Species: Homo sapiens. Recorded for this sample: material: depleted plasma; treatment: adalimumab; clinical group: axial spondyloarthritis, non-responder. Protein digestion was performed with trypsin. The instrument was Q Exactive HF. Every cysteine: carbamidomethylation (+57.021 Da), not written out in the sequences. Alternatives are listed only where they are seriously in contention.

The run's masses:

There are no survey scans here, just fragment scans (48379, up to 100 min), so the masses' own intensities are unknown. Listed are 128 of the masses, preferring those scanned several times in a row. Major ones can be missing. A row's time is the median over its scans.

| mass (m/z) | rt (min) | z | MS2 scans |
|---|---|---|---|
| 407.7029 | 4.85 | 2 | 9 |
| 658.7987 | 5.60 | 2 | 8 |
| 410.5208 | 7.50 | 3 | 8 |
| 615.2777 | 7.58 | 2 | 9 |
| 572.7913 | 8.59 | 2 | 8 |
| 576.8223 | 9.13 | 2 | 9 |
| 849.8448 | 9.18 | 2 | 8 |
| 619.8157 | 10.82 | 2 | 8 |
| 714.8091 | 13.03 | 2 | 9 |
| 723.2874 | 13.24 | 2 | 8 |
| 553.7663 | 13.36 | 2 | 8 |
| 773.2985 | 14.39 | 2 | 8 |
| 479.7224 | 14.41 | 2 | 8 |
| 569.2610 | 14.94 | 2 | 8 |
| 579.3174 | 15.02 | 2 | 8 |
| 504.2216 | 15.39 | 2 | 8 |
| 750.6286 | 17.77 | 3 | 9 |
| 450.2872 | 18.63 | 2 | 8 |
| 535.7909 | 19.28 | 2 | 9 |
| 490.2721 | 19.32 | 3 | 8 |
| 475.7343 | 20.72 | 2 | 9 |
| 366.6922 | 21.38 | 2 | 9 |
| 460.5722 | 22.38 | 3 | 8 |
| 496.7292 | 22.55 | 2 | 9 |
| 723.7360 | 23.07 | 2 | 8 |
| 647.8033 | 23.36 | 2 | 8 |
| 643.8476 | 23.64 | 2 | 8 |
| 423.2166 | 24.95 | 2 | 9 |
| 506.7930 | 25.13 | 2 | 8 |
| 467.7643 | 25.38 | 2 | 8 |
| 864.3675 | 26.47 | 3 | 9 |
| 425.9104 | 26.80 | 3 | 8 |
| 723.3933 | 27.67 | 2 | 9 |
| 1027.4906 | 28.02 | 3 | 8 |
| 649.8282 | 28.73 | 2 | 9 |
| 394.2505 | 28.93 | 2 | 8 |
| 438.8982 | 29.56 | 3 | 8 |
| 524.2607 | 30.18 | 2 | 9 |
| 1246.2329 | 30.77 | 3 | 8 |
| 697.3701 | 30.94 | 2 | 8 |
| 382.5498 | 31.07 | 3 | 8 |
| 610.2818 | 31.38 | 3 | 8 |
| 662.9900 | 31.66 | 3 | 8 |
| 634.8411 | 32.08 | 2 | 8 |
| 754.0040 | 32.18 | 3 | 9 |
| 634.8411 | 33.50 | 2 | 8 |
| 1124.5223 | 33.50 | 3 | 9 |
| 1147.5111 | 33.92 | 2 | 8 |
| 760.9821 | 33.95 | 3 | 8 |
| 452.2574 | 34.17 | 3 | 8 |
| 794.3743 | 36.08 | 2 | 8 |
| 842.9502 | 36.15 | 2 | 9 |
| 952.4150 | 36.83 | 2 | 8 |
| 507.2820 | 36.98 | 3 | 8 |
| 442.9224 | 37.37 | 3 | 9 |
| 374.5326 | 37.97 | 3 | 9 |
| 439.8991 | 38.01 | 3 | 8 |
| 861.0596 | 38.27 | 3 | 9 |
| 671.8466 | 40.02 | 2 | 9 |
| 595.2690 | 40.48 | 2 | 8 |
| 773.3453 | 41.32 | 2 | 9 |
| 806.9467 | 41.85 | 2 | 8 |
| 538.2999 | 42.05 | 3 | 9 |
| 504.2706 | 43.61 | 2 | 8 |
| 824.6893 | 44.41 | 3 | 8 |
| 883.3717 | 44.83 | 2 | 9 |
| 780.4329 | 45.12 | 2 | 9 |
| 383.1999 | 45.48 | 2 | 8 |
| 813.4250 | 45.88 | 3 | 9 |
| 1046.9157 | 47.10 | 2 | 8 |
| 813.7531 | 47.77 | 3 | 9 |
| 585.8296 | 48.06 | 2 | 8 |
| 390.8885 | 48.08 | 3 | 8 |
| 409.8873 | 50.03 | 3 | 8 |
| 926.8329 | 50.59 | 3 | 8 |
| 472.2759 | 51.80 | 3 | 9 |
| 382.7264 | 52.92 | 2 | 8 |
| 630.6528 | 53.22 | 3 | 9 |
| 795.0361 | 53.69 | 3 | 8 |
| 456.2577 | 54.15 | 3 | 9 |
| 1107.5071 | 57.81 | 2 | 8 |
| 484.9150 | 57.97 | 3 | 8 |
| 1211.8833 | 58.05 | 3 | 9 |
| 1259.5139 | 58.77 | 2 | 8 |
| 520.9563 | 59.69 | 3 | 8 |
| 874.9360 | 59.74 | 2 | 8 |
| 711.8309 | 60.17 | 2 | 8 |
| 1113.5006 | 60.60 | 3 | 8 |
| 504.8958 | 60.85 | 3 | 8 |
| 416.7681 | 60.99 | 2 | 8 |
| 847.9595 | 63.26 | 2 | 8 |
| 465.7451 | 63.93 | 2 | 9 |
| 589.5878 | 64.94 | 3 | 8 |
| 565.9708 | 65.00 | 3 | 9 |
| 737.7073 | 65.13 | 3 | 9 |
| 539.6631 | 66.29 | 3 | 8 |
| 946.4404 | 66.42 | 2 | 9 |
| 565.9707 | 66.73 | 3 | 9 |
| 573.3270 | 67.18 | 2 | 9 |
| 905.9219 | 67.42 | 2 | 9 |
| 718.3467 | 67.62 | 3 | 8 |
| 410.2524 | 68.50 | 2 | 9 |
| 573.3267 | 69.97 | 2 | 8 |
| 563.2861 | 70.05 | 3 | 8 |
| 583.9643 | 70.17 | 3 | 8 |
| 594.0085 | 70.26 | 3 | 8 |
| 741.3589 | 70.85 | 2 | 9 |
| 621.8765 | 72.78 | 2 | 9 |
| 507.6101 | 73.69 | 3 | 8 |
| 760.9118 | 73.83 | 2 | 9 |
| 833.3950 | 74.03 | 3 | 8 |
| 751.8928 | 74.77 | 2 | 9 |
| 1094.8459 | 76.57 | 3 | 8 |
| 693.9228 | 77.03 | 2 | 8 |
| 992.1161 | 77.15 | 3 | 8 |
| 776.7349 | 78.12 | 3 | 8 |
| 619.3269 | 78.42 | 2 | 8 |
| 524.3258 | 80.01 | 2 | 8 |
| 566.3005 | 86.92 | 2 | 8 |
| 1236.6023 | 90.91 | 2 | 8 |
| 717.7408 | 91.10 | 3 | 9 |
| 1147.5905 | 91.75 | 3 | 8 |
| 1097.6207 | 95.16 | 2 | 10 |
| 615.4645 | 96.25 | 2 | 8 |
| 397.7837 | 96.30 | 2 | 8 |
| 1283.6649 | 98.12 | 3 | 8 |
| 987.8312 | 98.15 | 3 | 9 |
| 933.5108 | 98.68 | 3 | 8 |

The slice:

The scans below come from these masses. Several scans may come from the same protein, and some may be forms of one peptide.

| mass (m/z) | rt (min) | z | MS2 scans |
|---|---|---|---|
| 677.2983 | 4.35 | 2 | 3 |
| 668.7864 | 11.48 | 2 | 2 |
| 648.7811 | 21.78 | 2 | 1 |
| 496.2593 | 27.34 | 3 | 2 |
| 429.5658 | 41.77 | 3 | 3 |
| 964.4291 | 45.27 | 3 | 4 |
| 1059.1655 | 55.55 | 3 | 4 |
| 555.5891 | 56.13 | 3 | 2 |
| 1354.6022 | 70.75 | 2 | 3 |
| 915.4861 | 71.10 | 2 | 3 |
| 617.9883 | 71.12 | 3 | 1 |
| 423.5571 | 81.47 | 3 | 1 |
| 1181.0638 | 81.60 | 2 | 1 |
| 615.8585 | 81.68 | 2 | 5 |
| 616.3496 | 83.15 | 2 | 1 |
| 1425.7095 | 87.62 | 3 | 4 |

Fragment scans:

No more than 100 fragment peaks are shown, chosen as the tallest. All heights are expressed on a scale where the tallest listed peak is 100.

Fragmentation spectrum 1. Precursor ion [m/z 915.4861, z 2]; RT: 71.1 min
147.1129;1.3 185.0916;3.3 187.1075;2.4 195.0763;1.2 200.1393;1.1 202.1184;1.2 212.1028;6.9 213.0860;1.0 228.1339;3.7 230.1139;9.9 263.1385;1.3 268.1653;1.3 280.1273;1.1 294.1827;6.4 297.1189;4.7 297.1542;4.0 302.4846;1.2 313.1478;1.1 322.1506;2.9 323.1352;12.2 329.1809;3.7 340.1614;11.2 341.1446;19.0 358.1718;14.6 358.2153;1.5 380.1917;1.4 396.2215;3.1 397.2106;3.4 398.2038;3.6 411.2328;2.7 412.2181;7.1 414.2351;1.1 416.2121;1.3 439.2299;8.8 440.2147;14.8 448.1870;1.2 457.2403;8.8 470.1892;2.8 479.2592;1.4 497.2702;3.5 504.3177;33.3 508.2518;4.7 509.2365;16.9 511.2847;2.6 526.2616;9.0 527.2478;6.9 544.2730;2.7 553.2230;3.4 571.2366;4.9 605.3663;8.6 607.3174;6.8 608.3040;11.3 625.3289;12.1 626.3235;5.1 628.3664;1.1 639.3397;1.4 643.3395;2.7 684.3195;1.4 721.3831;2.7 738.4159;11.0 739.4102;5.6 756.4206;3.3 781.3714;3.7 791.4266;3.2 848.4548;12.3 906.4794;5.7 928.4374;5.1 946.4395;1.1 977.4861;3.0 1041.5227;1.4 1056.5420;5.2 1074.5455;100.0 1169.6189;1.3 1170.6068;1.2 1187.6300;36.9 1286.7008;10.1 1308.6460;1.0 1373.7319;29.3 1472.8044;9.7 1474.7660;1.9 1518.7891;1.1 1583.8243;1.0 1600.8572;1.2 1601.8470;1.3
Possible identities:
1) QTQVSVLPEGGETPLFK | 0.99
From: Gelsolin (GSN, P06396)
Marked peaks: y1 at 147.1129, internal-VS at 187.1075, internal-QV-CO at 200.1393, a2 at 202.1184, b2-H2O at 212.1028, b2-NH3 at 213.0860, internal-QV at 228.1339, b2 at 230.1139, y2 at 294.1827, internal-TQV at 329.1809, b3-H2O at 340.1614, b3-NH3 at 341.1446, b3 at 358.1718, internal-PLF at 358.2153, internal-LPEG at 397.2106, internal-QVSV at 414.2351, y8-NH3²⁺ at 416.2121, b4-H2O at 439.2299, b4-NH3 at 440.2147, b4 at 457.2403, internal-PEGGE at 470.1892, y4 at 504.3177, b5-H2O at 526.2616, b5-NH3 at 527.2478, b5 at 544.2730, internal-PEGGET at 571.2366, y5 at 605.3663, b6-H2O at 625.3289, b6 at 643.3395, b7-H2O at 738.4159, b7 at 756.4206, y7 at 791.4266, y8 at 848.4548, precursor-H2O²⁺ at 906.4794, y9 at 977.4861, y10-H2O at 1056.5420, y10 at 1074.5455, y11-H2O at 1169.6189, y11-NH3 at 1170.6068, y11 at 1187.6300, y12 at 1286.7008, b13-H2O at 1308.6460, y13 at 1373.7319, y14 at 1472.8044, b15-H2O at 1518.7891, y15-NH3 at 1583.8243, y15 at 1600.8572, y15 isotope at 1601.8470

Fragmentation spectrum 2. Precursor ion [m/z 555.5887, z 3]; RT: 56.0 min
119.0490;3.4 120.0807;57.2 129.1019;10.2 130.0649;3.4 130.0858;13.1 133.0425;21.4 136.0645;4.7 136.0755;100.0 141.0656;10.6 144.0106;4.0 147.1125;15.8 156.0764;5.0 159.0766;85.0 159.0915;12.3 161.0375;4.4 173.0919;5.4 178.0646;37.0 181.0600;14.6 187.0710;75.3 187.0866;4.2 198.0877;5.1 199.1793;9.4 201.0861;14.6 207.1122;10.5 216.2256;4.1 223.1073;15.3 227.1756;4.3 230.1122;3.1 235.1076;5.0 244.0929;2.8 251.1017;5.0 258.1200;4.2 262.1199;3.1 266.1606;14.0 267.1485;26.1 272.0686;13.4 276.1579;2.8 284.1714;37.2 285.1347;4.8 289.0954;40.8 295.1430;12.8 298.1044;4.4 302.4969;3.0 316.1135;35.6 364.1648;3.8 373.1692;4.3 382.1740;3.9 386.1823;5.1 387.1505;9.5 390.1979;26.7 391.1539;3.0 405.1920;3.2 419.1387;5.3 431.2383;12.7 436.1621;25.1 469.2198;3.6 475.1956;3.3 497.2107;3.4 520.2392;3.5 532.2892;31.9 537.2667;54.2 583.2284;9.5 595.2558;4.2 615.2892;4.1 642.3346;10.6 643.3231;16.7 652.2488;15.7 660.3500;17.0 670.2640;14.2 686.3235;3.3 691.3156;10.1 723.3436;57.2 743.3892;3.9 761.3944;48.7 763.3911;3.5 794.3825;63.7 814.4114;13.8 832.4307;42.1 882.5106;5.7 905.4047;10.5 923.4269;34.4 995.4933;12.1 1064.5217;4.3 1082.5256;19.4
Possible identities:
1) CQFFSYATQTFHK | 0.99
From: Plasma kallikrein (KLKB1, P03952)
Marked peaks: imm. F at 120.0807, y1-H2O at 129.1019, y1-NH3 at 130.0858, a1 at 133.0425, imm. Y at 136.0755, y1 at 147.1125, internal-AT at 173.0919, internal-FS-CO at 207.1122, internal-SY-CO at 223.1073, internal-TQ at 230.1122, internal-FS at 235.1076, internal-SY at 251.1017, y2-H2O at 266.1606, y2-NH3 at 267.1485, b2-NH3 at 272.0686, y2 at 284.1714, internal-FH at 285.1347, b2 at 289.0954, internal-FF at 295.1430, internal-FFS-H2O at 364.1648, internal-FFS at 382.1740, internal-TFH at 386.1823, b3-NH3 at 419.1387, y3 at 431.2383, b3 at 436.1621, y4 at 532.2892, b4 at 583.2284, y5-H2O at 642.3346, y5-NH3 at 643.3231, b5-H2O at 652.2488, y5 at 660.3500, b5 at 670.2640, y6-H2O at 743.3892, y6 at 761.3944, y7-H2O at 814.4114, y7 at 832.4307, y8 at 995.4933, y9-H2O at 1064.5217, y9 at 1082.5256

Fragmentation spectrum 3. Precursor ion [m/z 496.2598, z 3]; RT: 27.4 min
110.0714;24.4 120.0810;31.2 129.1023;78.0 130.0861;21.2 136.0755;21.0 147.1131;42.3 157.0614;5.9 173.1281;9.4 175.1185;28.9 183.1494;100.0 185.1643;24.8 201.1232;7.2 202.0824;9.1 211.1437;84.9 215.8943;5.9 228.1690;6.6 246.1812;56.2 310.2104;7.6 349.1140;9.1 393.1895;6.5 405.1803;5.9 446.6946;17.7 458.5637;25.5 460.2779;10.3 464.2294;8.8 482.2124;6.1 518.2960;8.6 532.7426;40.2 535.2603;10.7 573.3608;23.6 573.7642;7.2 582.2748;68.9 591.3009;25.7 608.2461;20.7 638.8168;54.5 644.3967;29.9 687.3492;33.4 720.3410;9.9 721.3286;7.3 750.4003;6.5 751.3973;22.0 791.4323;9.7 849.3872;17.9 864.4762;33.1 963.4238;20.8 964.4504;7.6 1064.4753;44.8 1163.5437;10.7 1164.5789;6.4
Possible identities:
1) IPLVTNEECQKR | 0.99
From: Plasma kallikrein (KLKB1, P03952) (or a close relative)
Marked peaks: internal-VT-CO at 173.1281, y1 at 175.1185, a2 at 183.1494, internal-VT at 201.1232, b2 at 211.1437, internal-PLV at 310.2104, y11³⁺ at 458.5637, y7²⁺ at 482.2124, y8²⁺ at 532.7426, y9-NH3²⁺ at 573.7642, y9²⁺ at 582.2748, y4 at 591.3009, y10²⁺ at 638.8168, y11²⁺ at 687.3492, y5 at 720.3410, b7-NH3 at 750.4003, y6 at 849.3872, y7 at 963.4238, y8 at 1064.4753, y9 at 1163.5437

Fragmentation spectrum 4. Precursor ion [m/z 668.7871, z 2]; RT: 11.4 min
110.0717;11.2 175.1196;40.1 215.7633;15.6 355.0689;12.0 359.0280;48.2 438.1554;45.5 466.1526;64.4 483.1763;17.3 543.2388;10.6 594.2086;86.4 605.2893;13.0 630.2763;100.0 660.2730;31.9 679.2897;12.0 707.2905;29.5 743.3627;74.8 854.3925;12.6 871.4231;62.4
Possible identities:
1) [Gln->pyro-Glu]-QCGHQISACHR | 0.99
From: Plasma kallikrein (KLKB1, P03952)
Marked peaks: imm. H at 110.0717, y1 at 175.1196, a4 at 438.1554, b4 at 466.1526, internal-CGHQ at 483.1763, y4 at 543.2388, b5 at 594.2086, y5 at 630.2763, precursor-NH3²⁺ at 660.2730, b6 at 707.2905, y6 at 743.3627, y7-NH3 at 854.3925, y7 at 871.4231

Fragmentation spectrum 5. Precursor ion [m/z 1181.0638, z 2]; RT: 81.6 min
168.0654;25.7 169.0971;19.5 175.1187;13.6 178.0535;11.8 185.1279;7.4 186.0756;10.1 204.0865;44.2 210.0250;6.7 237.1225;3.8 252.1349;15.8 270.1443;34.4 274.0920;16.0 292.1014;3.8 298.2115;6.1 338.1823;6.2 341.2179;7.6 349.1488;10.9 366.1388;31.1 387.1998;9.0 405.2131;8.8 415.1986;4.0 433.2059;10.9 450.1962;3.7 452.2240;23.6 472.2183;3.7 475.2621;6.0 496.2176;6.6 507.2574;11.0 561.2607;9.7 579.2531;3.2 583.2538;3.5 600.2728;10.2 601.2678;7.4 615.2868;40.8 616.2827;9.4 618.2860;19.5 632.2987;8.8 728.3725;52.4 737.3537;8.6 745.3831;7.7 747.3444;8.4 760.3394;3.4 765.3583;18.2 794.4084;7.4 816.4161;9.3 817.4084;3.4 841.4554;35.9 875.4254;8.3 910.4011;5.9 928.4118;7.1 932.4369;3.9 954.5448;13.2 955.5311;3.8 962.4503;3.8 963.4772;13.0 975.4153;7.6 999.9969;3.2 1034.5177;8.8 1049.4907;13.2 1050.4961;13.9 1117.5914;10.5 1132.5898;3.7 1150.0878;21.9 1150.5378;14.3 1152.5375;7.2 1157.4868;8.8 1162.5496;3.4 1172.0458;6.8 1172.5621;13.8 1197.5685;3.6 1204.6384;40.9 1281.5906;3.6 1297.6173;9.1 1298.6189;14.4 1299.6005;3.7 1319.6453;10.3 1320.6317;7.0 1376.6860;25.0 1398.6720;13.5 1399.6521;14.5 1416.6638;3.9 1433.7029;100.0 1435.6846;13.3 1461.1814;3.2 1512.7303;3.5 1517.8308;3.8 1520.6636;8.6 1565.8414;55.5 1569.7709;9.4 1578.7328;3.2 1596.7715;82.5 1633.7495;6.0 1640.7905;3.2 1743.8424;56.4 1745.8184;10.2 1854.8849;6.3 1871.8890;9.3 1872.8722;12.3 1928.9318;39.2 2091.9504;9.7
Possible identities:
1) PATYGQFYGGDSYIILYNYR | 0.99
From: Gelsolin (GSN, P06396)
Marked peaks: b2 at 169.0971, y1 at 175.1187, b3-H2O at 252.1349, b3 at 270.1443, y2 at 338.1823, internal-YGQ at 349.1488, a4 at 405.2131, b4-H2O at 415.1986, b4 at 433.2059, internal-TYGQ at 450.1962, y3 at 452.2240, b5-H2O at 472.2183, internal-YGQF at 496.2176, b6-H2O at 600.2728, b6-NH3 at 601.2678, y4 at 615.2868, b6 at 618.2860, y5 at 728.3725, b7-H2O at 747.3444, b7 at 765.3583, y6 at 841.4554, b8-H2O at 910.4011, b8 at 928.4118, y7 at 954.5448, y8 at 1117.5914, b11 at 1157.4868, precursor-H2O²⁺ at 1172.0458, precursor-NH3²⁺ at 1172.5621, y9 at 1204.6384, y10 at 1319.6453, y11 at 1376.6860, y12-NH3 at 1416.6638, y12 at 1433.7029, b14 at 1520.6636, y13 at 1596.7715, b15 at 1633.7495, y14 at 1743.8424, y15-NH3 at 1854.8849, y15 at 1871.8890, y16 at 1928.9318, y17 at 2091.9504

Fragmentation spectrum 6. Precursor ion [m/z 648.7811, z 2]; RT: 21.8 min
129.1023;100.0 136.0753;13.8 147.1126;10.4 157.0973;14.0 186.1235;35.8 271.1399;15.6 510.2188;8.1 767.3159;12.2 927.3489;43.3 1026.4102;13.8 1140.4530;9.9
Possible identities:
1) GVNVCQ[Deamidated]ETCTK | 0.60
From: Plasma kallikrein (KLKB1, P03952), if the peptide is right
Marked peaks: a2 at 129.1023, y1 at 147.1126, b2 at 157.0973, b3 at 271.1399, y6 at 767.3159, y7 at 927.3489, y8 at 1026.4102, y9 at 1140.4530

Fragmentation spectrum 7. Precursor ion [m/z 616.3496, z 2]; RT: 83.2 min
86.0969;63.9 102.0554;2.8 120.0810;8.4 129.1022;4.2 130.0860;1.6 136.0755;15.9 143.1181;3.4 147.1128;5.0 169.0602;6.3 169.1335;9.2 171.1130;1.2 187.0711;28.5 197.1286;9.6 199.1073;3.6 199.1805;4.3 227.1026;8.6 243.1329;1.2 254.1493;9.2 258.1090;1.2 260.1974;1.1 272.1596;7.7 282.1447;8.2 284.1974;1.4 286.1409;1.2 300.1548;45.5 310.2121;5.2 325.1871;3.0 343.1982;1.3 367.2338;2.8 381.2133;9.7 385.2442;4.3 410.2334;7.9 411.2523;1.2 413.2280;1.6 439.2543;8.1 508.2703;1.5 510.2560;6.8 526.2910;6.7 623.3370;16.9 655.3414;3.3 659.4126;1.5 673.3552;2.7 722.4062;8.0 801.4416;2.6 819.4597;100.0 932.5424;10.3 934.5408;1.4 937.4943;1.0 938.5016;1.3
Possible identities:
1) Q[Deamidated]GLLPVLESFK | 0.98
From: Apolipoprotein A-I (APOA1, P02647)
Marked peaks: imm. L/I at 86.0969, a1 at 102.0554, imm. F at 120.0810, y1-H2O at 129.1022, y1-NH3 at 130.0860, internal-GL-CO at 143.1181, y1 at 147.1128, b2-H2O at 169.0602, internal-PV-CO at 169.1335, internal-GL at 171.1130, b2 at 187.0711, internal-PV at 197.1286, internal-LE at 243.1329, a3 at 272.1596, b3-H2O at 282.1447, internal-GLL at 284.1974, b3 at 300.1548, internal-LPV at 310.2121, y3 at 381.2133, y7²⁺ at 410.2334, internal-PVLE at 439.2543, y4 at 510.2560, y5 at 623.3370, internal-PVLESF at 673.3552, y6 at 722.4062, y7-H2O at 801.4416, y7 at 819.4597, y8 at 932.5424

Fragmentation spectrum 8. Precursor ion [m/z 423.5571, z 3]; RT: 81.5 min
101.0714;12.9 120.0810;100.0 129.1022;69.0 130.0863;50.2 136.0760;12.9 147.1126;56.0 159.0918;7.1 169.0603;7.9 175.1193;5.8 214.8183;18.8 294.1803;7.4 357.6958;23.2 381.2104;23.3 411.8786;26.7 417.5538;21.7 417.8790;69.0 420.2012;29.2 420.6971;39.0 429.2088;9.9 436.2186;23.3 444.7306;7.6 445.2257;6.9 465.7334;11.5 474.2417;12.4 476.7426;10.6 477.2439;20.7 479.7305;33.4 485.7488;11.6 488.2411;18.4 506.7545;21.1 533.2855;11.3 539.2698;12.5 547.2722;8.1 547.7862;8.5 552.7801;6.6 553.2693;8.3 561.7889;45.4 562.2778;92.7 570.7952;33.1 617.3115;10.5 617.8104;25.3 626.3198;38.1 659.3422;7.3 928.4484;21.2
Possible identities:
1) QGLLPVLESFK with a calcium ion in place of two protons (+37.947 Da); the site is not settled | 0.90
From: Apolipoprotein A-I (APOA1, P02647)
Marked peaks: a1 at 101.0714, imm. F at 120.0810, y1-H2O at 129.1022, y1-NH3 at 130.0863, y1 at 147.1126, b2-NH3 at 169.0603, y2 at 294.1803, y3 at 381.2104, precursor-H2O³⁺ at 417.5538, precursor-NH3³⁺ at 417.8790, y7-H2O²⁺ at 420.2012, y7-NH3²⁺ at 420.6971, y7²⁺ at 429.2088, y8-H2O²⁺ at 476.7426, y8-NH3²⁺ at 477.2439, y8²⁺ at 485.7488, y9-H2O²⁺ at 533.2855, y10-H2O²⁺ at 561.7889, y10²⁺ at 570.7952

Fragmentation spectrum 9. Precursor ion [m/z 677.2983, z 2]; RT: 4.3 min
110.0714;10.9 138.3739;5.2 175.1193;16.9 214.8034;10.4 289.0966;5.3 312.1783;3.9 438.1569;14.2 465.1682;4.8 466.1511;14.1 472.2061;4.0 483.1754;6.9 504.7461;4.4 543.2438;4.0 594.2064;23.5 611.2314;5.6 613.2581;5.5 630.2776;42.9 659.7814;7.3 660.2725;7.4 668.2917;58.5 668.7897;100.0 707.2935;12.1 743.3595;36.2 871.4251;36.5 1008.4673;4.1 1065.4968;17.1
Against scan 4, this peptide measures about 17.02 Da heavier. Recurring here: scan 4's y1, y4, y5, y6 and y7. Moved by the same mass: that scan's b4 to 483.1754, b5 to 611.2314.
Possible identities:
1) QCGHQISACHR | 0.99
From: Plasma kallikrein (KLKB1, P03952)
Marked peaks: imm. H at 110.0714, y1 at 175.1193, b2 at 289.0966, y2 at 312.1783, b4-H2O at 465.1682, b4-NH3 at 466.1511, y3 at 472.2061, b4 at 483.1754, y8²⁺ at 504.7461, y4 at 543.2438, b5-NH3 at 594.2064, b5 at 611.2314, y10²⁺ at 613.2581, y5 at 630.2776, precursor-H2O²⁺ at 668.2917, precursor-NH3²⁺ at 668.7897, b6-NH3 at 707.2935, y6 at 743.3595, y7 at 871.4251, y8 at 1008.4673, y9 at 1065.4968

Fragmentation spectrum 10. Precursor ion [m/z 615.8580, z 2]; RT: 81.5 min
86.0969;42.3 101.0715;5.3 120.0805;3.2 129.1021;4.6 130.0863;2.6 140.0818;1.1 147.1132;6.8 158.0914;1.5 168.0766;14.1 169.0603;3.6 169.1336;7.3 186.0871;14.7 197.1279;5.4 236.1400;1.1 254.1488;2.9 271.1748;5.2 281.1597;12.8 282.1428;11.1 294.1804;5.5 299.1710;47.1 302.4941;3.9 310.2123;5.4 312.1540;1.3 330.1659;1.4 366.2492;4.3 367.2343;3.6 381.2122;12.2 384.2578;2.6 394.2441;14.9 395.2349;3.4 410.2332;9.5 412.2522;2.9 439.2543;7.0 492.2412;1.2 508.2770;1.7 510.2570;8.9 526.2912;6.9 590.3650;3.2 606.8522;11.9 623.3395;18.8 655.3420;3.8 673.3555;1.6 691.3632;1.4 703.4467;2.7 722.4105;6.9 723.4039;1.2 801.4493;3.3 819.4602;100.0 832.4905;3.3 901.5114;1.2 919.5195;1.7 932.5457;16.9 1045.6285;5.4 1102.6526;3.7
Against scan 7, the neutral mass is about 0.98 Da lighter. Shared peaks include that scan's y1, y3, y4, y5, y6, y7, y7²⁺ and y8. Moved by the same mass: that scan's b2 to 186.0871, b3 to 299.1710.
Possible identities:
1) QGLLPVLESFK | 0.99
From: Apolipoprotein A-I (APOA1, P02647)
Marked peaks: imm. L/I at 86.0969, a1 at 101.0715, imm. F at 120.0805, y1-H2O at 129.1021, y1-NH3 at 130.0863, y1 at 147.1132, a2 at 158.0914, b2-H2O at 168.0766, b2-NH3 at 169.0603, internal-PV-CO at 169.1336, b2 at 186.0871, internal-PV at 197.1279, a3 at 271.1748, b3-H2O at 281.1597, b3-NH3 at 282.1428, y2 at 294.1804, b3 at 299.1710, internal-LPV at 310.2123, internal-LES-H2O at 312.1540, internal-LES at 330.1659, y3 at 381.2122, a4 at 384.2578, b4-H2O at 394.2441, y7²⁺ at 410.2332, b4 at 412.2522, internal-PVLE at 439.2543, y4-H2O at 492.2412, y4 at 510.2570, b6-H2O at 590.3650, precursor-H2O²⁺ at 606.8522, y5 at 623.3395, internal-PVLESF at 673.3555, b7-H2O at 703.4467, y6 at 722.4105, y7-H2O at 801.4493, y7 at 819.4602, b8-H2O at 832.4905, b9-H2O at 919.5195, y8 at 932.5457, y9 at 1045.6285, y10 at 1102.6526

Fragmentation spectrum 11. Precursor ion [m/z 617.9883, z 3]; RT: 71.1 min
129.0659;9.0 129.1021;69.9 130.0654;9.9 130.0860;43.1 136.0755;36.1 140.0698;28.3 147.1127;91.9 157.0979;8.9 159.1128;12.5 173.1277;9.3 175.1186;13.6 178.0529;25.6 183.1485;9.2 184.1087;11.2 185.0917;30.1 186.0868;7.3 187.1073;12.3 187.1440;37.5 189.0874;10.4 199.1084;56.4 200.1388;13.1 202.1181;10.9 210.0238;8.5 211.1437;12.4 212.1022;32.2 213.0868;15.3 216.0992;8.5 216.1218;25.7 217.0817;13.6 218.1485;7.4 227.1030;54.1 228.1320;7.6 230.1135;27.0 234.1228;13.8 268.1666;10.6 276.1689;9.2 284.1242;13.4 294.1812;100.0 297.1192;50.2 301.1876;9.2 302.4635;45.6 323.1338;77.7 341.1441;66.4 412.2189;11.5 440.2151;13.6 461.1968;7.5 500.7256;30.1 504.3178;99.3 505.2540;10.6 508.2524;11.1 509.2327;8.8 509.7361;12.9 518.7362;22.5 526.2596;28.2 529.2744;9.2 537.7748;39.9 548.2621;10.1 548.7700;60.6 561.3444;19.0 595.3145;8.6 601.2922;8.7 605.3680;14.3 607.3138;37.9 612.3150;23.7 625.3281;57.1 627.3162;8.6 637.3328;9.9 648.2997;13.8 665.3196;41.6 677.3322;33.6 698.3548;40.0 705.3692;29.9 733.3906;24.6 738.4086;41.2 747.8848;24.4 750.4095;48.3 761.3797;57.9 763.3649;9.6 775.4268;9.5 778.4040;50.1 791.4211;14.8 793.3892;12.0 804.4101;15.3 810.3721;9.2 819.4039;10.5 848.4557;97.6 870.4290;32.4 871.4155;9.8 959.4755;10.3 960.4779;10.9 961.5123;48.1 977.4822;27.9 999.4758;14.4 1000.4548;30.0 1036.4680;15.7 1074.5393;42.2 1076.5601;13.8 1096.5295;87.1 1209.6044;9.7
Compared with scan 1, this peptide measures about 21.99 Da heavier. The peaks in common include scan 1's b2, y1, y2, y4, y5, y7 and y8. Shifted by that mass: that scan's y9 to 999.4758, y10 to 1096.5295, y11 to 1209.6044.
Possible identities:
1) QTQVSVLPEGGETPLFK plus a sodium ion in place of a proton (+21.982 Da), site not determined | 0.90
From: Gelsolin (GSN, P06396)
Marked peaks: y1-H2O at 129.1021, y1-NH3 at 130.0860, y1 at 147.1127, a2 at 202.1181, b2-H2O at 212.1022, b2-NH3 at 213.0868, b2 at 230.1135, y2-H2O at 276.1689, y2 at 294.1812, b3-NH3 at 341.1441, b4-NH3 at 440.2151, y4 at 504.3178, b5-H2O at 526.2596, y10²⁺ at 548.7700, y5 at 605.3680, precursor-NH3³⁺ at 612.3150, b6-H2O at 625.3281, y13²⁺ at 698.3548, b7-H2O at 738.4086, y14²⁺ at 747.8848, y7 at 791.4211, y8 at 848.4557, y9 at 999.4758, y10 at 1096.5295, y11 at 1209.6044

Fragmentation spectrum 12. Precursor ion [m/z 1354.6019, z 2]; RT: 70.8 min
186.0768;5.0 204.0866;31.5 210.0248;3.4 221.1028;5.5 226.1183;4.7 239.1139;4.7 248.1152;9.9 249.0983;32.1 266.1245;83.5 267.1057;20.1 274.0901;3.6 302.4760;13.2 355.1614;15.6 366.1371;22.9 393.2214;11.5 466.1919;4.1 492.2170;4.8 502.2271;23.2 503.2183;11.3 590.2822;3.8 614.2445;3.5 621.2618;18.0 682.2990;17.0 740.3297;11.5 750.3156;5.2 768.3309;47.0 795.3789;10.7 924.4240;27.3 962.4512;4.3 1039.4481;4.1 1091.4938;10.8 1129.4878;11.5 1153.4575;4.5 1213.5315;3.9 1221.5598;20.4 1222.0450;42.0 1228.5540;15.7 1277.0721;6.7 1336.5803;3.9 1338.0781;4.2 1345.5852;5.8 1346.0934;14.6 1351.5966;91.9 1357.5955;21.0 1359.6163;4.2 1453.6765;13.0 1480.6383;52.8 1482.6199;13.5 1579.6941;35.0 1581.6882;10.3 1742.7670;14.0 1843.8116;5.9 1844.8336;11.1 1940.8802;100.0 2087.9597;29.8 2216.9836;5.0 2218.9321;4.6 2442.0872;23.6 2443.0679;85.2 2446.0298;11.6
Possible identities:
1) HQPQ[Deamidated]EFPTYVEPTNDEICEAFR | 0.95
From: Vitamin D-binding protein (GC, P02774)
Marked peaks: internal-QP at 226.1183, b2-H2O at 248.1152, b2-NH3 at 249.0983, b2 at 266.1245, internal-QPQ[Deamidated] at 355.1614, y3 at 393.2214, b4 at 492.2170, internal-PTYVE at 590.2822, b5 at 621.2618, y5 at 682.2990, b6-H2O at 750.3156, b6 at 768.3309, y6 at 795.3789, y7 at 924.4240, y8 at 1039.4481, b9 at 1129.4878, y20-NH3²⁺ at 1213.5315, y20²⁺ at 1222.0450, b10 at 1228.5540, y21-H2O²⁺ at 1277.0721, precursor-H2O²⁺ at 1345.5852, precursor-NH3²⁺ at 1346.0934, y11 at 1351.5966, b11 at 1357.5955, y12 at 1480.6383, y13 at 1579.6941, y14 at 1742.7670, y15 at 1843.8116, y16 at 1940.8802, y17 at 2087.9597, y18 at 2216.9836, y20 at 2443.0679

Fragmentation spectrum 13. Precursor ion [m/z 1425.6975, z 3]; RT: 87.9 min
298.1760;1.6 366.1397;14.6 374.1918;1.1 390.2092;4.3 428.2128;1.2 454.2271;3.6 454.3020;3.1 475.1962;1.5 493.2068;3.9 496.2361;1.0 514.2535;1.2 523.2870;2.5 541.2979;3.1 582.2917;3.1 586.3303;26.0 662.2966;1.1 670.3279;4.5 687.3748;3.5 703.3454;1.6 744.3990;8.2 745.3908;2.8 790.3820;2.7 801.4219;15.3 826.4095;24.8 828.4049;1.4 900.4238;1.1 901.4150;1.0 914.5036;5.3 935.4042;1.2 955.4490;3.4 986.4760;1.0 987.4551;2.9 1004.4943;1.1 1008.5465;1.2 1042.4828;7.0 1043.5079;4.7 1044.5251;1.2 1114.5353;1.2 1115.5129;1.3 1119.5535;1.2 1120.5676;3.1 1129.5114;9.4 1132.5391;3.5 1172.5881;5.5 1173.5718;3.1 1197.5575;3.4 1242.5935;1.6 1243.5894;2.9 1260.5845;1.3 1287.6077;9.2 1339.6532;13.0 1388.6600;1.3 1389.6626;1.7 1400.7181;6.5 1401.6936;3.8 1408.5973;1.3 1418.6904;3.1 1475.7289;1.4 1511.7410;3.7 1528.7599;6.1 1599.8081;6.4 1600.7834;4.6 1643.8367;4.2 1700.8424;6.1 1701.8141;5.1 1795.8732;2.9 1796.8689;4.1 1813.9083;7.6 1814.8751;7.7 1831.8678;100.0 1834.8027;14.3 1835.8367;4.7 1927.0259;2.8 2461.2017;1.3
Possible identities:
1) Q[Deamidated]GQIIYNWQGAQSTQDEVAASAILTAQLDEELGGTPVQSR picked at isotope +1 | 0.50
2) QGQ[Deamidated]IIYNWQGAQSTQ[Deamidated]DEVAASAILTAQLDEELGGTPVQSR | 0.25
3) Q[Deamidated]GQIIYNWQGAQSTQ[Deamidated]DEVAASAILTAQLDEELGGTPVQSR | 0.05
4) QGQ[Deamidated]IIYNWQGAQ[Deamidated]STQDEVAASAILTAQLDEELGGTPVQSR | 0.05
From: Gelsolin (GSN, P06396)
Marked peaks (best match): internal-TPV at 298.1760, y3 at 390.2092, b4 at 428.2128, b5-H2O at 523.2870, b5 at 541.2979, y5 at 586.3303, y6 at 687.3748, y7 at 744.3990, y8 at 801.4219, y9 at 914.5036, b8-H2O at 986.4760, b8-NH3 at 987.4551, b8 at 1004.4943, b9-H2O at 1114.5353, b9-NH3 at 1115.5129, b9 at 1132.5391, y11 at 1172.5881, b11-H2O at 1242.5935, b11-H2O isotope at 1243.5894, b11 at 1260.5845, y12 at 1287.6077, b12 at 1388.6600, b12 isotope at 1389.6626, y14-NH3 at 1511.7410, y14 at 1528.7599, y15 at 1599.8081, y16 at 1700.8424, y17 at 1813.9083, y18 at 1927.0259

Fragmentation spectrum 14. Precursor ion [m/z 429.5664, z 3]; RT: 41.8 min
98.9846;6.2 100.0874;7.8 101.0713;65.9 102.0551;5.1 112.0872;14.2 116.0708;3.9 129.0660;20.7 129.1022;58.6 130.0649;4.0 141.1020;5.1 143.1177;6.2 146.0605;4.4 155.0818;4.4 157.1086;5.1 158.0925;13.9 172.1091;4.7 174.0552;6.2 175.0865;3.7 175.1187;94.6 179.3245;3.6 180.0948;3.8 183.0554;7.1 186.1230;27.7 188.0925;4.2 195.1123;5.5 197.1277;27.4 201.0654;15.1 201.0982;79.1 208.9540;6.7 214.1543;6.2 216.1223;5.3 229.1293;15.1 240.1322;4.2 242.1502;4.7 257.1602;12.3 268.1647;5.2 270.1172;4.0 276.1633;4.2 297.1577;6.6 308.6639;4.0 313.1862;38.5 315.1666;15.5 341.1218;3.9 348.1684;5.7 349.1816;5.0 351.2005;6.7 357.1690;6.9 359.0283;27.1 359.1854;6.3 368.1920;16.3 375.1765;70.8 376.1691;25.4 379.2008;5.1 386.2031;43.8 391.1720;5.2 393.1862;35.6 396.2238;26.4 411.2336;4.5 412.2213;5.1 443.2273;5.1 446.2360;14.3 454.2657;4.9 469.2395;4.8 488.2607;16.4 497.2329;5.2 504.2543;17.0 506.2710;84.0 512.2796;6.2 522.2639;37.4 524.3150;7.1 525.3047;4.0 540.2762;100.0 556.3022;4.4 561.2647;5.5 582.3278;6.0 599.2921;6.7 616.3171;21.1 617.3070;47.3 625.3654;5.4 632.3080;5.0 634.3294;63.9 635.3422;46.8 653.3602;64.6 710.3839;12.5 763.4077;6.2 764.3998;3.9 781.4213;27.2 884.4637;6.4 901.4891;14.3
Possible identities:
1) AGKEPGLQIW[Dioxidation]R | 0.90
From: Gelsolin (GSN, P06396)
Marked peaks: a2 at 101.0713, imm. E at 102.0551, imm. R-NH3 at 112.0872, b2 at 129.0660, internal-PG at 155.0818, y1-H2O at 157.1086, y1-NH3 at 158.0925, y1 at 175.1187, internal-GK at 186.1230, internal-LQ-CO at 214.1543, b3-NH3 at 240.1322, internal-LQ at 242.1502, b3 at 257.1602, internal-PGL at 268.1647, internal-GKE-H2O at 297.1577, internal-GKE at 315.1666, b4-H2O at 368.1920, y2-H2O at 375.1765, b4 at 386.2031, y2 at 393.1862, internal-PGLQ at 396.2238, internal-GKEP at 412.2213, y3-H2O at 488.2607, y3 at 506.2710, a6 at 512.2796, b6-H2O at 522.2639, b6 at 540.2762, y4-H2O at 616.3171, y4-NH3 at 617.3070, a7 at 625.3654, y4 at 634.3294, b7 at 653.3602, b8-H2O at 763.4077, b8 at 781.4213, y7-NH3 at 884.4637, y7 at 901.4891

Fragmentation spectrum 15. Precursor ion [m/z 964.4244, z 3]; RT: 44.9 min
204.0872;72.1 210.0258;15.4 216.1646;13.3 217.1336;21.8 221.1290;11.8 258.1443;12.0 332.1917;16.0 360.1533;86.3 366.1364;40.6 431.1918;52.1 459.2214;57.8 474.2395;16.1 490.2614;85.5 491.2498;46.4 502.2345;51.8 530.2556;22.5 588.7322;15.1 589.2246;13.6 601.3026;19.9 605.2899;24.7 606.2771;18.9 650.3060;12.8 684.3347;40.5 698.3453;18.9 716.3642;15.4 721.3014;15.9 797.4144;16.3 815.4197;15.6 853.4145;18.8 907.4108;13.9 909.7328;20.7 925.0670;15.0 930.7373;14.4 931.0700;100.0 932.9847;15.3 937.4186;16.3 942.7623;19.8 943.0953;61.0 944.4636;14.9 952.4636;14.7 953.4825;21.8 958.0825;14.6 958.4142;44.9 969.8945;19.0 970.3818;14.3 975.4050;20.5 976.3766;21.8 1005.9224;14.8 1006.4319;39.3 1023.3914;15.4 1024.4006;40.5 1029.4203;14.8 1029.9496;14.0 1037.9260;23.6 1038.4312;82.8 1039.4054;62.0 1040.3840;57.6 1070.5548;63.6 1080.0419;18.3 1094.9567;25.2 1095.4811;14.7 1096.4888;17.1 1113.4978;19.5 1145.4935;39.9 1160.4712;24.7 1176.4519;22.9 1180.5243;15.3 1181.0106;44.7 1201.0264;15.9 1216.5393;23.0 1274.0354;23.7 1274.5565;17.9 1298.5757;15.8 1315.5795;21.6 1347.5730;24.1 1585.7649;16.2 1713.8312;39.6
Possible identities:
1) VPFDAATLHTSTAMAAQ[Deamidated]HGM[Oxidation]DDDGTGQK picked at isotope +1 | 0.80
2) VPFDAATLHTSTAMAAQHGM[Oxidation]DDDGTGQ[Deamidated]K picked at isotope +1 | 0.10
From: Gelsolin (GSN, P06396)
Marked peaks (best match): y2-NH3 at 258.1443, y3 at 332.1917, internal-PFD at 360.1533, internal-PFDA at 431.1918, b4 at 459.2214, y5 at 490.2614, b5 at 530.2556, y11²⁺ at 588.7322, b6 at 601.3026, y6 at 605.2899, b7-H2O at 684.3347, b8-H2O at 797.4144, b8 at 815.4197, y27³⁺ at 931.0700, precursor-CH4SO³⁺ at 942.7623, precursor-CH4SO³⁺ isotope at 943.0953, precursor-H2O³⁺ at 958.0825, precursor-NH3³⁺ at 958.4142, y19²⁺ at 969.8945, y10-CH4SO at 975.4050, y20-H2O²⁺ at 1029.4203, y20²⁺ at 1038.4312, y10 at 1039.4054, y21²⁺ at 1094.9567, y22²⁺ at 1145.4935, y11 at 1176.4519, y23²⁺ at 1181.0106, b23²⁺ at 1201.0264, y24²⁺ at 1216.5393, y25²⁺ at 1274.0354, y26-CH4SO²⁺ at 1315.5795, y26²⁺ at 1347.5730, b16 at 1585.7649

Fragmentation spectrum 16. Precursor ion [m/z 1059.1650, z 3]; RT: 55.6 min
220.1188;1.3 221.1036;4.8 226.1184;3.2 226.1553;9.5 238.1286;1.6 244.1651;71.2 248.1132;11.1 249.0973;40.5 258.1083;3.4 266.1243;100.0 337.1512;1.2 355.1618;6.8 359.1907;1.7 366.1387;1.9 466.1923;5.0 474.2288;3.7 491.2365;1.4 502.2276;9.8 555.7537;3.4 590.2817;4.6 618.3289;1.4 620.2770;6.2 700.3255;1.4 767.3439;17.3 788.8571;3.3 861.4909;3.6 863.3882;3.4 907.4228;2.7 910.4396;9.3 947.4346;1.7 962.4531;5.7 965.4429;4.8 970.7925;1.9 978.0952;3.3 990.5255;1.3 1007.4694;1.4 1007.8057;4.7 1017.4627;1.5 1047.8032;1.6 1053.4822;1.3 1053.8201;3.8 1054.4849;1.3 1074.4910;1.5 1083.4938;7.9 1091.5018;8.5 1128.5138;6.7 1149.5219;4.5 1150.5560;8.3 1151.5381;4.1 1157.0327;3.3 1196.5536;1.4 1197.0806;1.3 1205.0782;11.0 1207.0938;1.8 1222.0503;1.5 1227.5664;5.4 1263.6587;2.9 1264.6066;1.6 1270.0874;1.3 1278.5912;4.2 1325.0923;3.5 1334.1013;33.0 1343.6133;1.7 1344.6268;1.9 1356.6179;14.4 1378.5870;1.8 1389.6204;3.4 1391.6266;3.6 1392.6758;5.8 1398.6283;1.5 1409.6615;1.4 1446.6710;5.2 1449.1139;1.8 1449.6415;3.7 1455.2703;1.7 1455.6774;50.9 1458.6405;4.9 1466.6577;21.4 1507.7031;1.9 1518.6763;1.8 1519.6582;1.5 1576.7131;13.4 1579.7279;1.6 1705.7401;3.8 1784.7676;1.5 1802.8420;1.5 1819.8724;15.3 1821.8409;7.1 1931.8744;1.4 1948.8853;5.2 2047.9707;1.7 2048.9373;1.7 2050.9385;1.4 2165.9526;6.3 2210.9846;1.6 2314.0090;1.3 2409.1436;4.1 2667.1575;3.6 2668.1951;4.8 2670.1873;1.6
Possible identities:
1) HQPQEFPTYVEPTNDEICEAFRKDPK | 0.99
From: Vitamin D-binding protein (GC, P02774)
Marked peaks: internal-QP at 226.1184, y2-H2O at 226.1553, a2 at 238.1286, y2 at 244.1651, b2-H2O at 248.1132, b2-NH3 at 249.0973, internal-QE at 258.1083, b2 at 266.1243, internal-PQE-H2O at 337.1512, internal-PQE at 355.1618, y3 at 359.1907, b8-H2O²⁺ at 474.2288, b4 at 491.2365, internal-PQEF at 502.2276, b9-H2O²⁺ at 555.7537, internal-PTYVE at 590.2817, b5 at 620.2770, internal-PQEFPT at 700.3255, b6 at 767.3439, y7 at 861.4909, y15²⁺ at 910.4396, b8-H2O at 947.4346, b8 at 965.4429, y24³⁺ at 970.7925, y8 at 990.5255, precursor-NH3³⁺ at 1053.4822, precursor-NH3³⁺ isotope at 1053.8201, b9 at 1128.5138, y9 at 1150.5560, y20-NH3²⁺ at 1196.5536, y20²⁺ at 1205.0782, b10 at 1227.5664, y10 at 1263.6587, y21-NH3²⁺ at 1270.0874, y21²⁺ at 1278.5912, y22-H2O²⁺ at 1334.1013, b11 at 1356.6179, y11 at 1392.6758, y23-NH3²⁺ at 1398.6283, y24-H2O²⁺ at 1446.6710, y24²⁺ at 1455.6774, b24²⁺ at 1466.6577, y12 at 1507.7031, y15-NH3 at 1802.8420, y15 at 1819.8724, y16-NH3 at 1931.8744, y16 at 1948.8853, y17 at 2047.9707, y20 at 2409.1436, y22-NH3 at 2668.1951

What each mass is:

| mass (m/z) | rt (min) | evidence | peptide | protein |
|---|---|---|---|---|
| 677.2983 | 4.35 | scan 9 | QCGHQISACHR | KLKB1 |
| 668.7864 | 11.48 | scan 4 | [Gln->pyro-Glu]-QCGHQISACHR | KLKB1 |
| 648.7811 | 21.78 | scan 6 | GVNVCQ[Deamidated]ETCTK (uncertain) | KLKB1, if the peptide is right |
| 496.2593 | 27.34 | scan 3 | IPLVTNEECQKR | KLKB1 (or a close relative) |
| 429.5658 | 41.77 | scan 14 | AGKEPGLQIW[Dioxidation]R | GSN |
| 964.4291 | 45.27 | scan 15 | VPFDAATLHTSTAMAAQ[Deamidated]HGM[Oxidation]DDDGTGQK picked at isotope +1 (uncertain) | GSN |
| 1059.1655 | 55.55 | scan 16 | HQPQEFPTYVEPTNDEICEAFRKDPK | GC |
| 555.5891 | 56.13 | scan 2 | CQFFSYATQTFHK | KLKB1 |
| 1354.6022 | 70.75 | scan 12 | HQPQ[Deamidated]EFPTYVEPTNDEICEAFR | GC |
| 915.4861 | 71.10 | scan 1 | QTQVSVLPEGGETPLFK | GSN |
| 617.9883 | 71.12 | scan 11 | QTQVSVLPEGGETPLFK and a sodium ion in place of a proton (+21.982 Da), position not fixed by the fragments | GSN |
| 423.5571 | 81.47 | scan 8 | QGLLPVLESFK and a calcium ion in place of two protons (+37.947 Da), position not fixed by the fragments | APOA1 |
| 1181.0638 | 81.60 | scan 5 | PATYGQFYGGDSYIILYNYR | GSN |
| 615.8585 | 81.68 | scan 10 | QGLLPVLESFK | APOA1 |
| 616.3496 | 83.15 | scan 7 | Q[Deamidated]GLLPVLESFK | APOA1 |
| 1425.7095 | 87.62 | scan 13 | Q[Deamidated]GQIIYNWQGAQSTQDEVAASAILTAQLDEELGGTPVQSR picked at isotope +1 (modification uncertain) | GSN |

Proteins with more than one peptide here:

- Scans 1, 5, 11, 13, 14 and 15: 5 peptides of Gelsolin (GSN, P06396). These scans cover residues 62-72, 374-390, 420-447, 462-481 and 486-525 of its 782 residues.
- Scans 2, 3, 4 and 9: 3 peptides of Plasma kallikrein (KLKB1, P03952). These scans cover residues 103-113, 147-159 and 540-551 of its 638 residues. 1 of the peptides could also come from a close relative. Scan 6 may belong here too.
- Scans 12 and 16: 2 peptides of Vitamin D-binding protein (GC, P02774). These scans cover residues 128-153 of its 474 residues.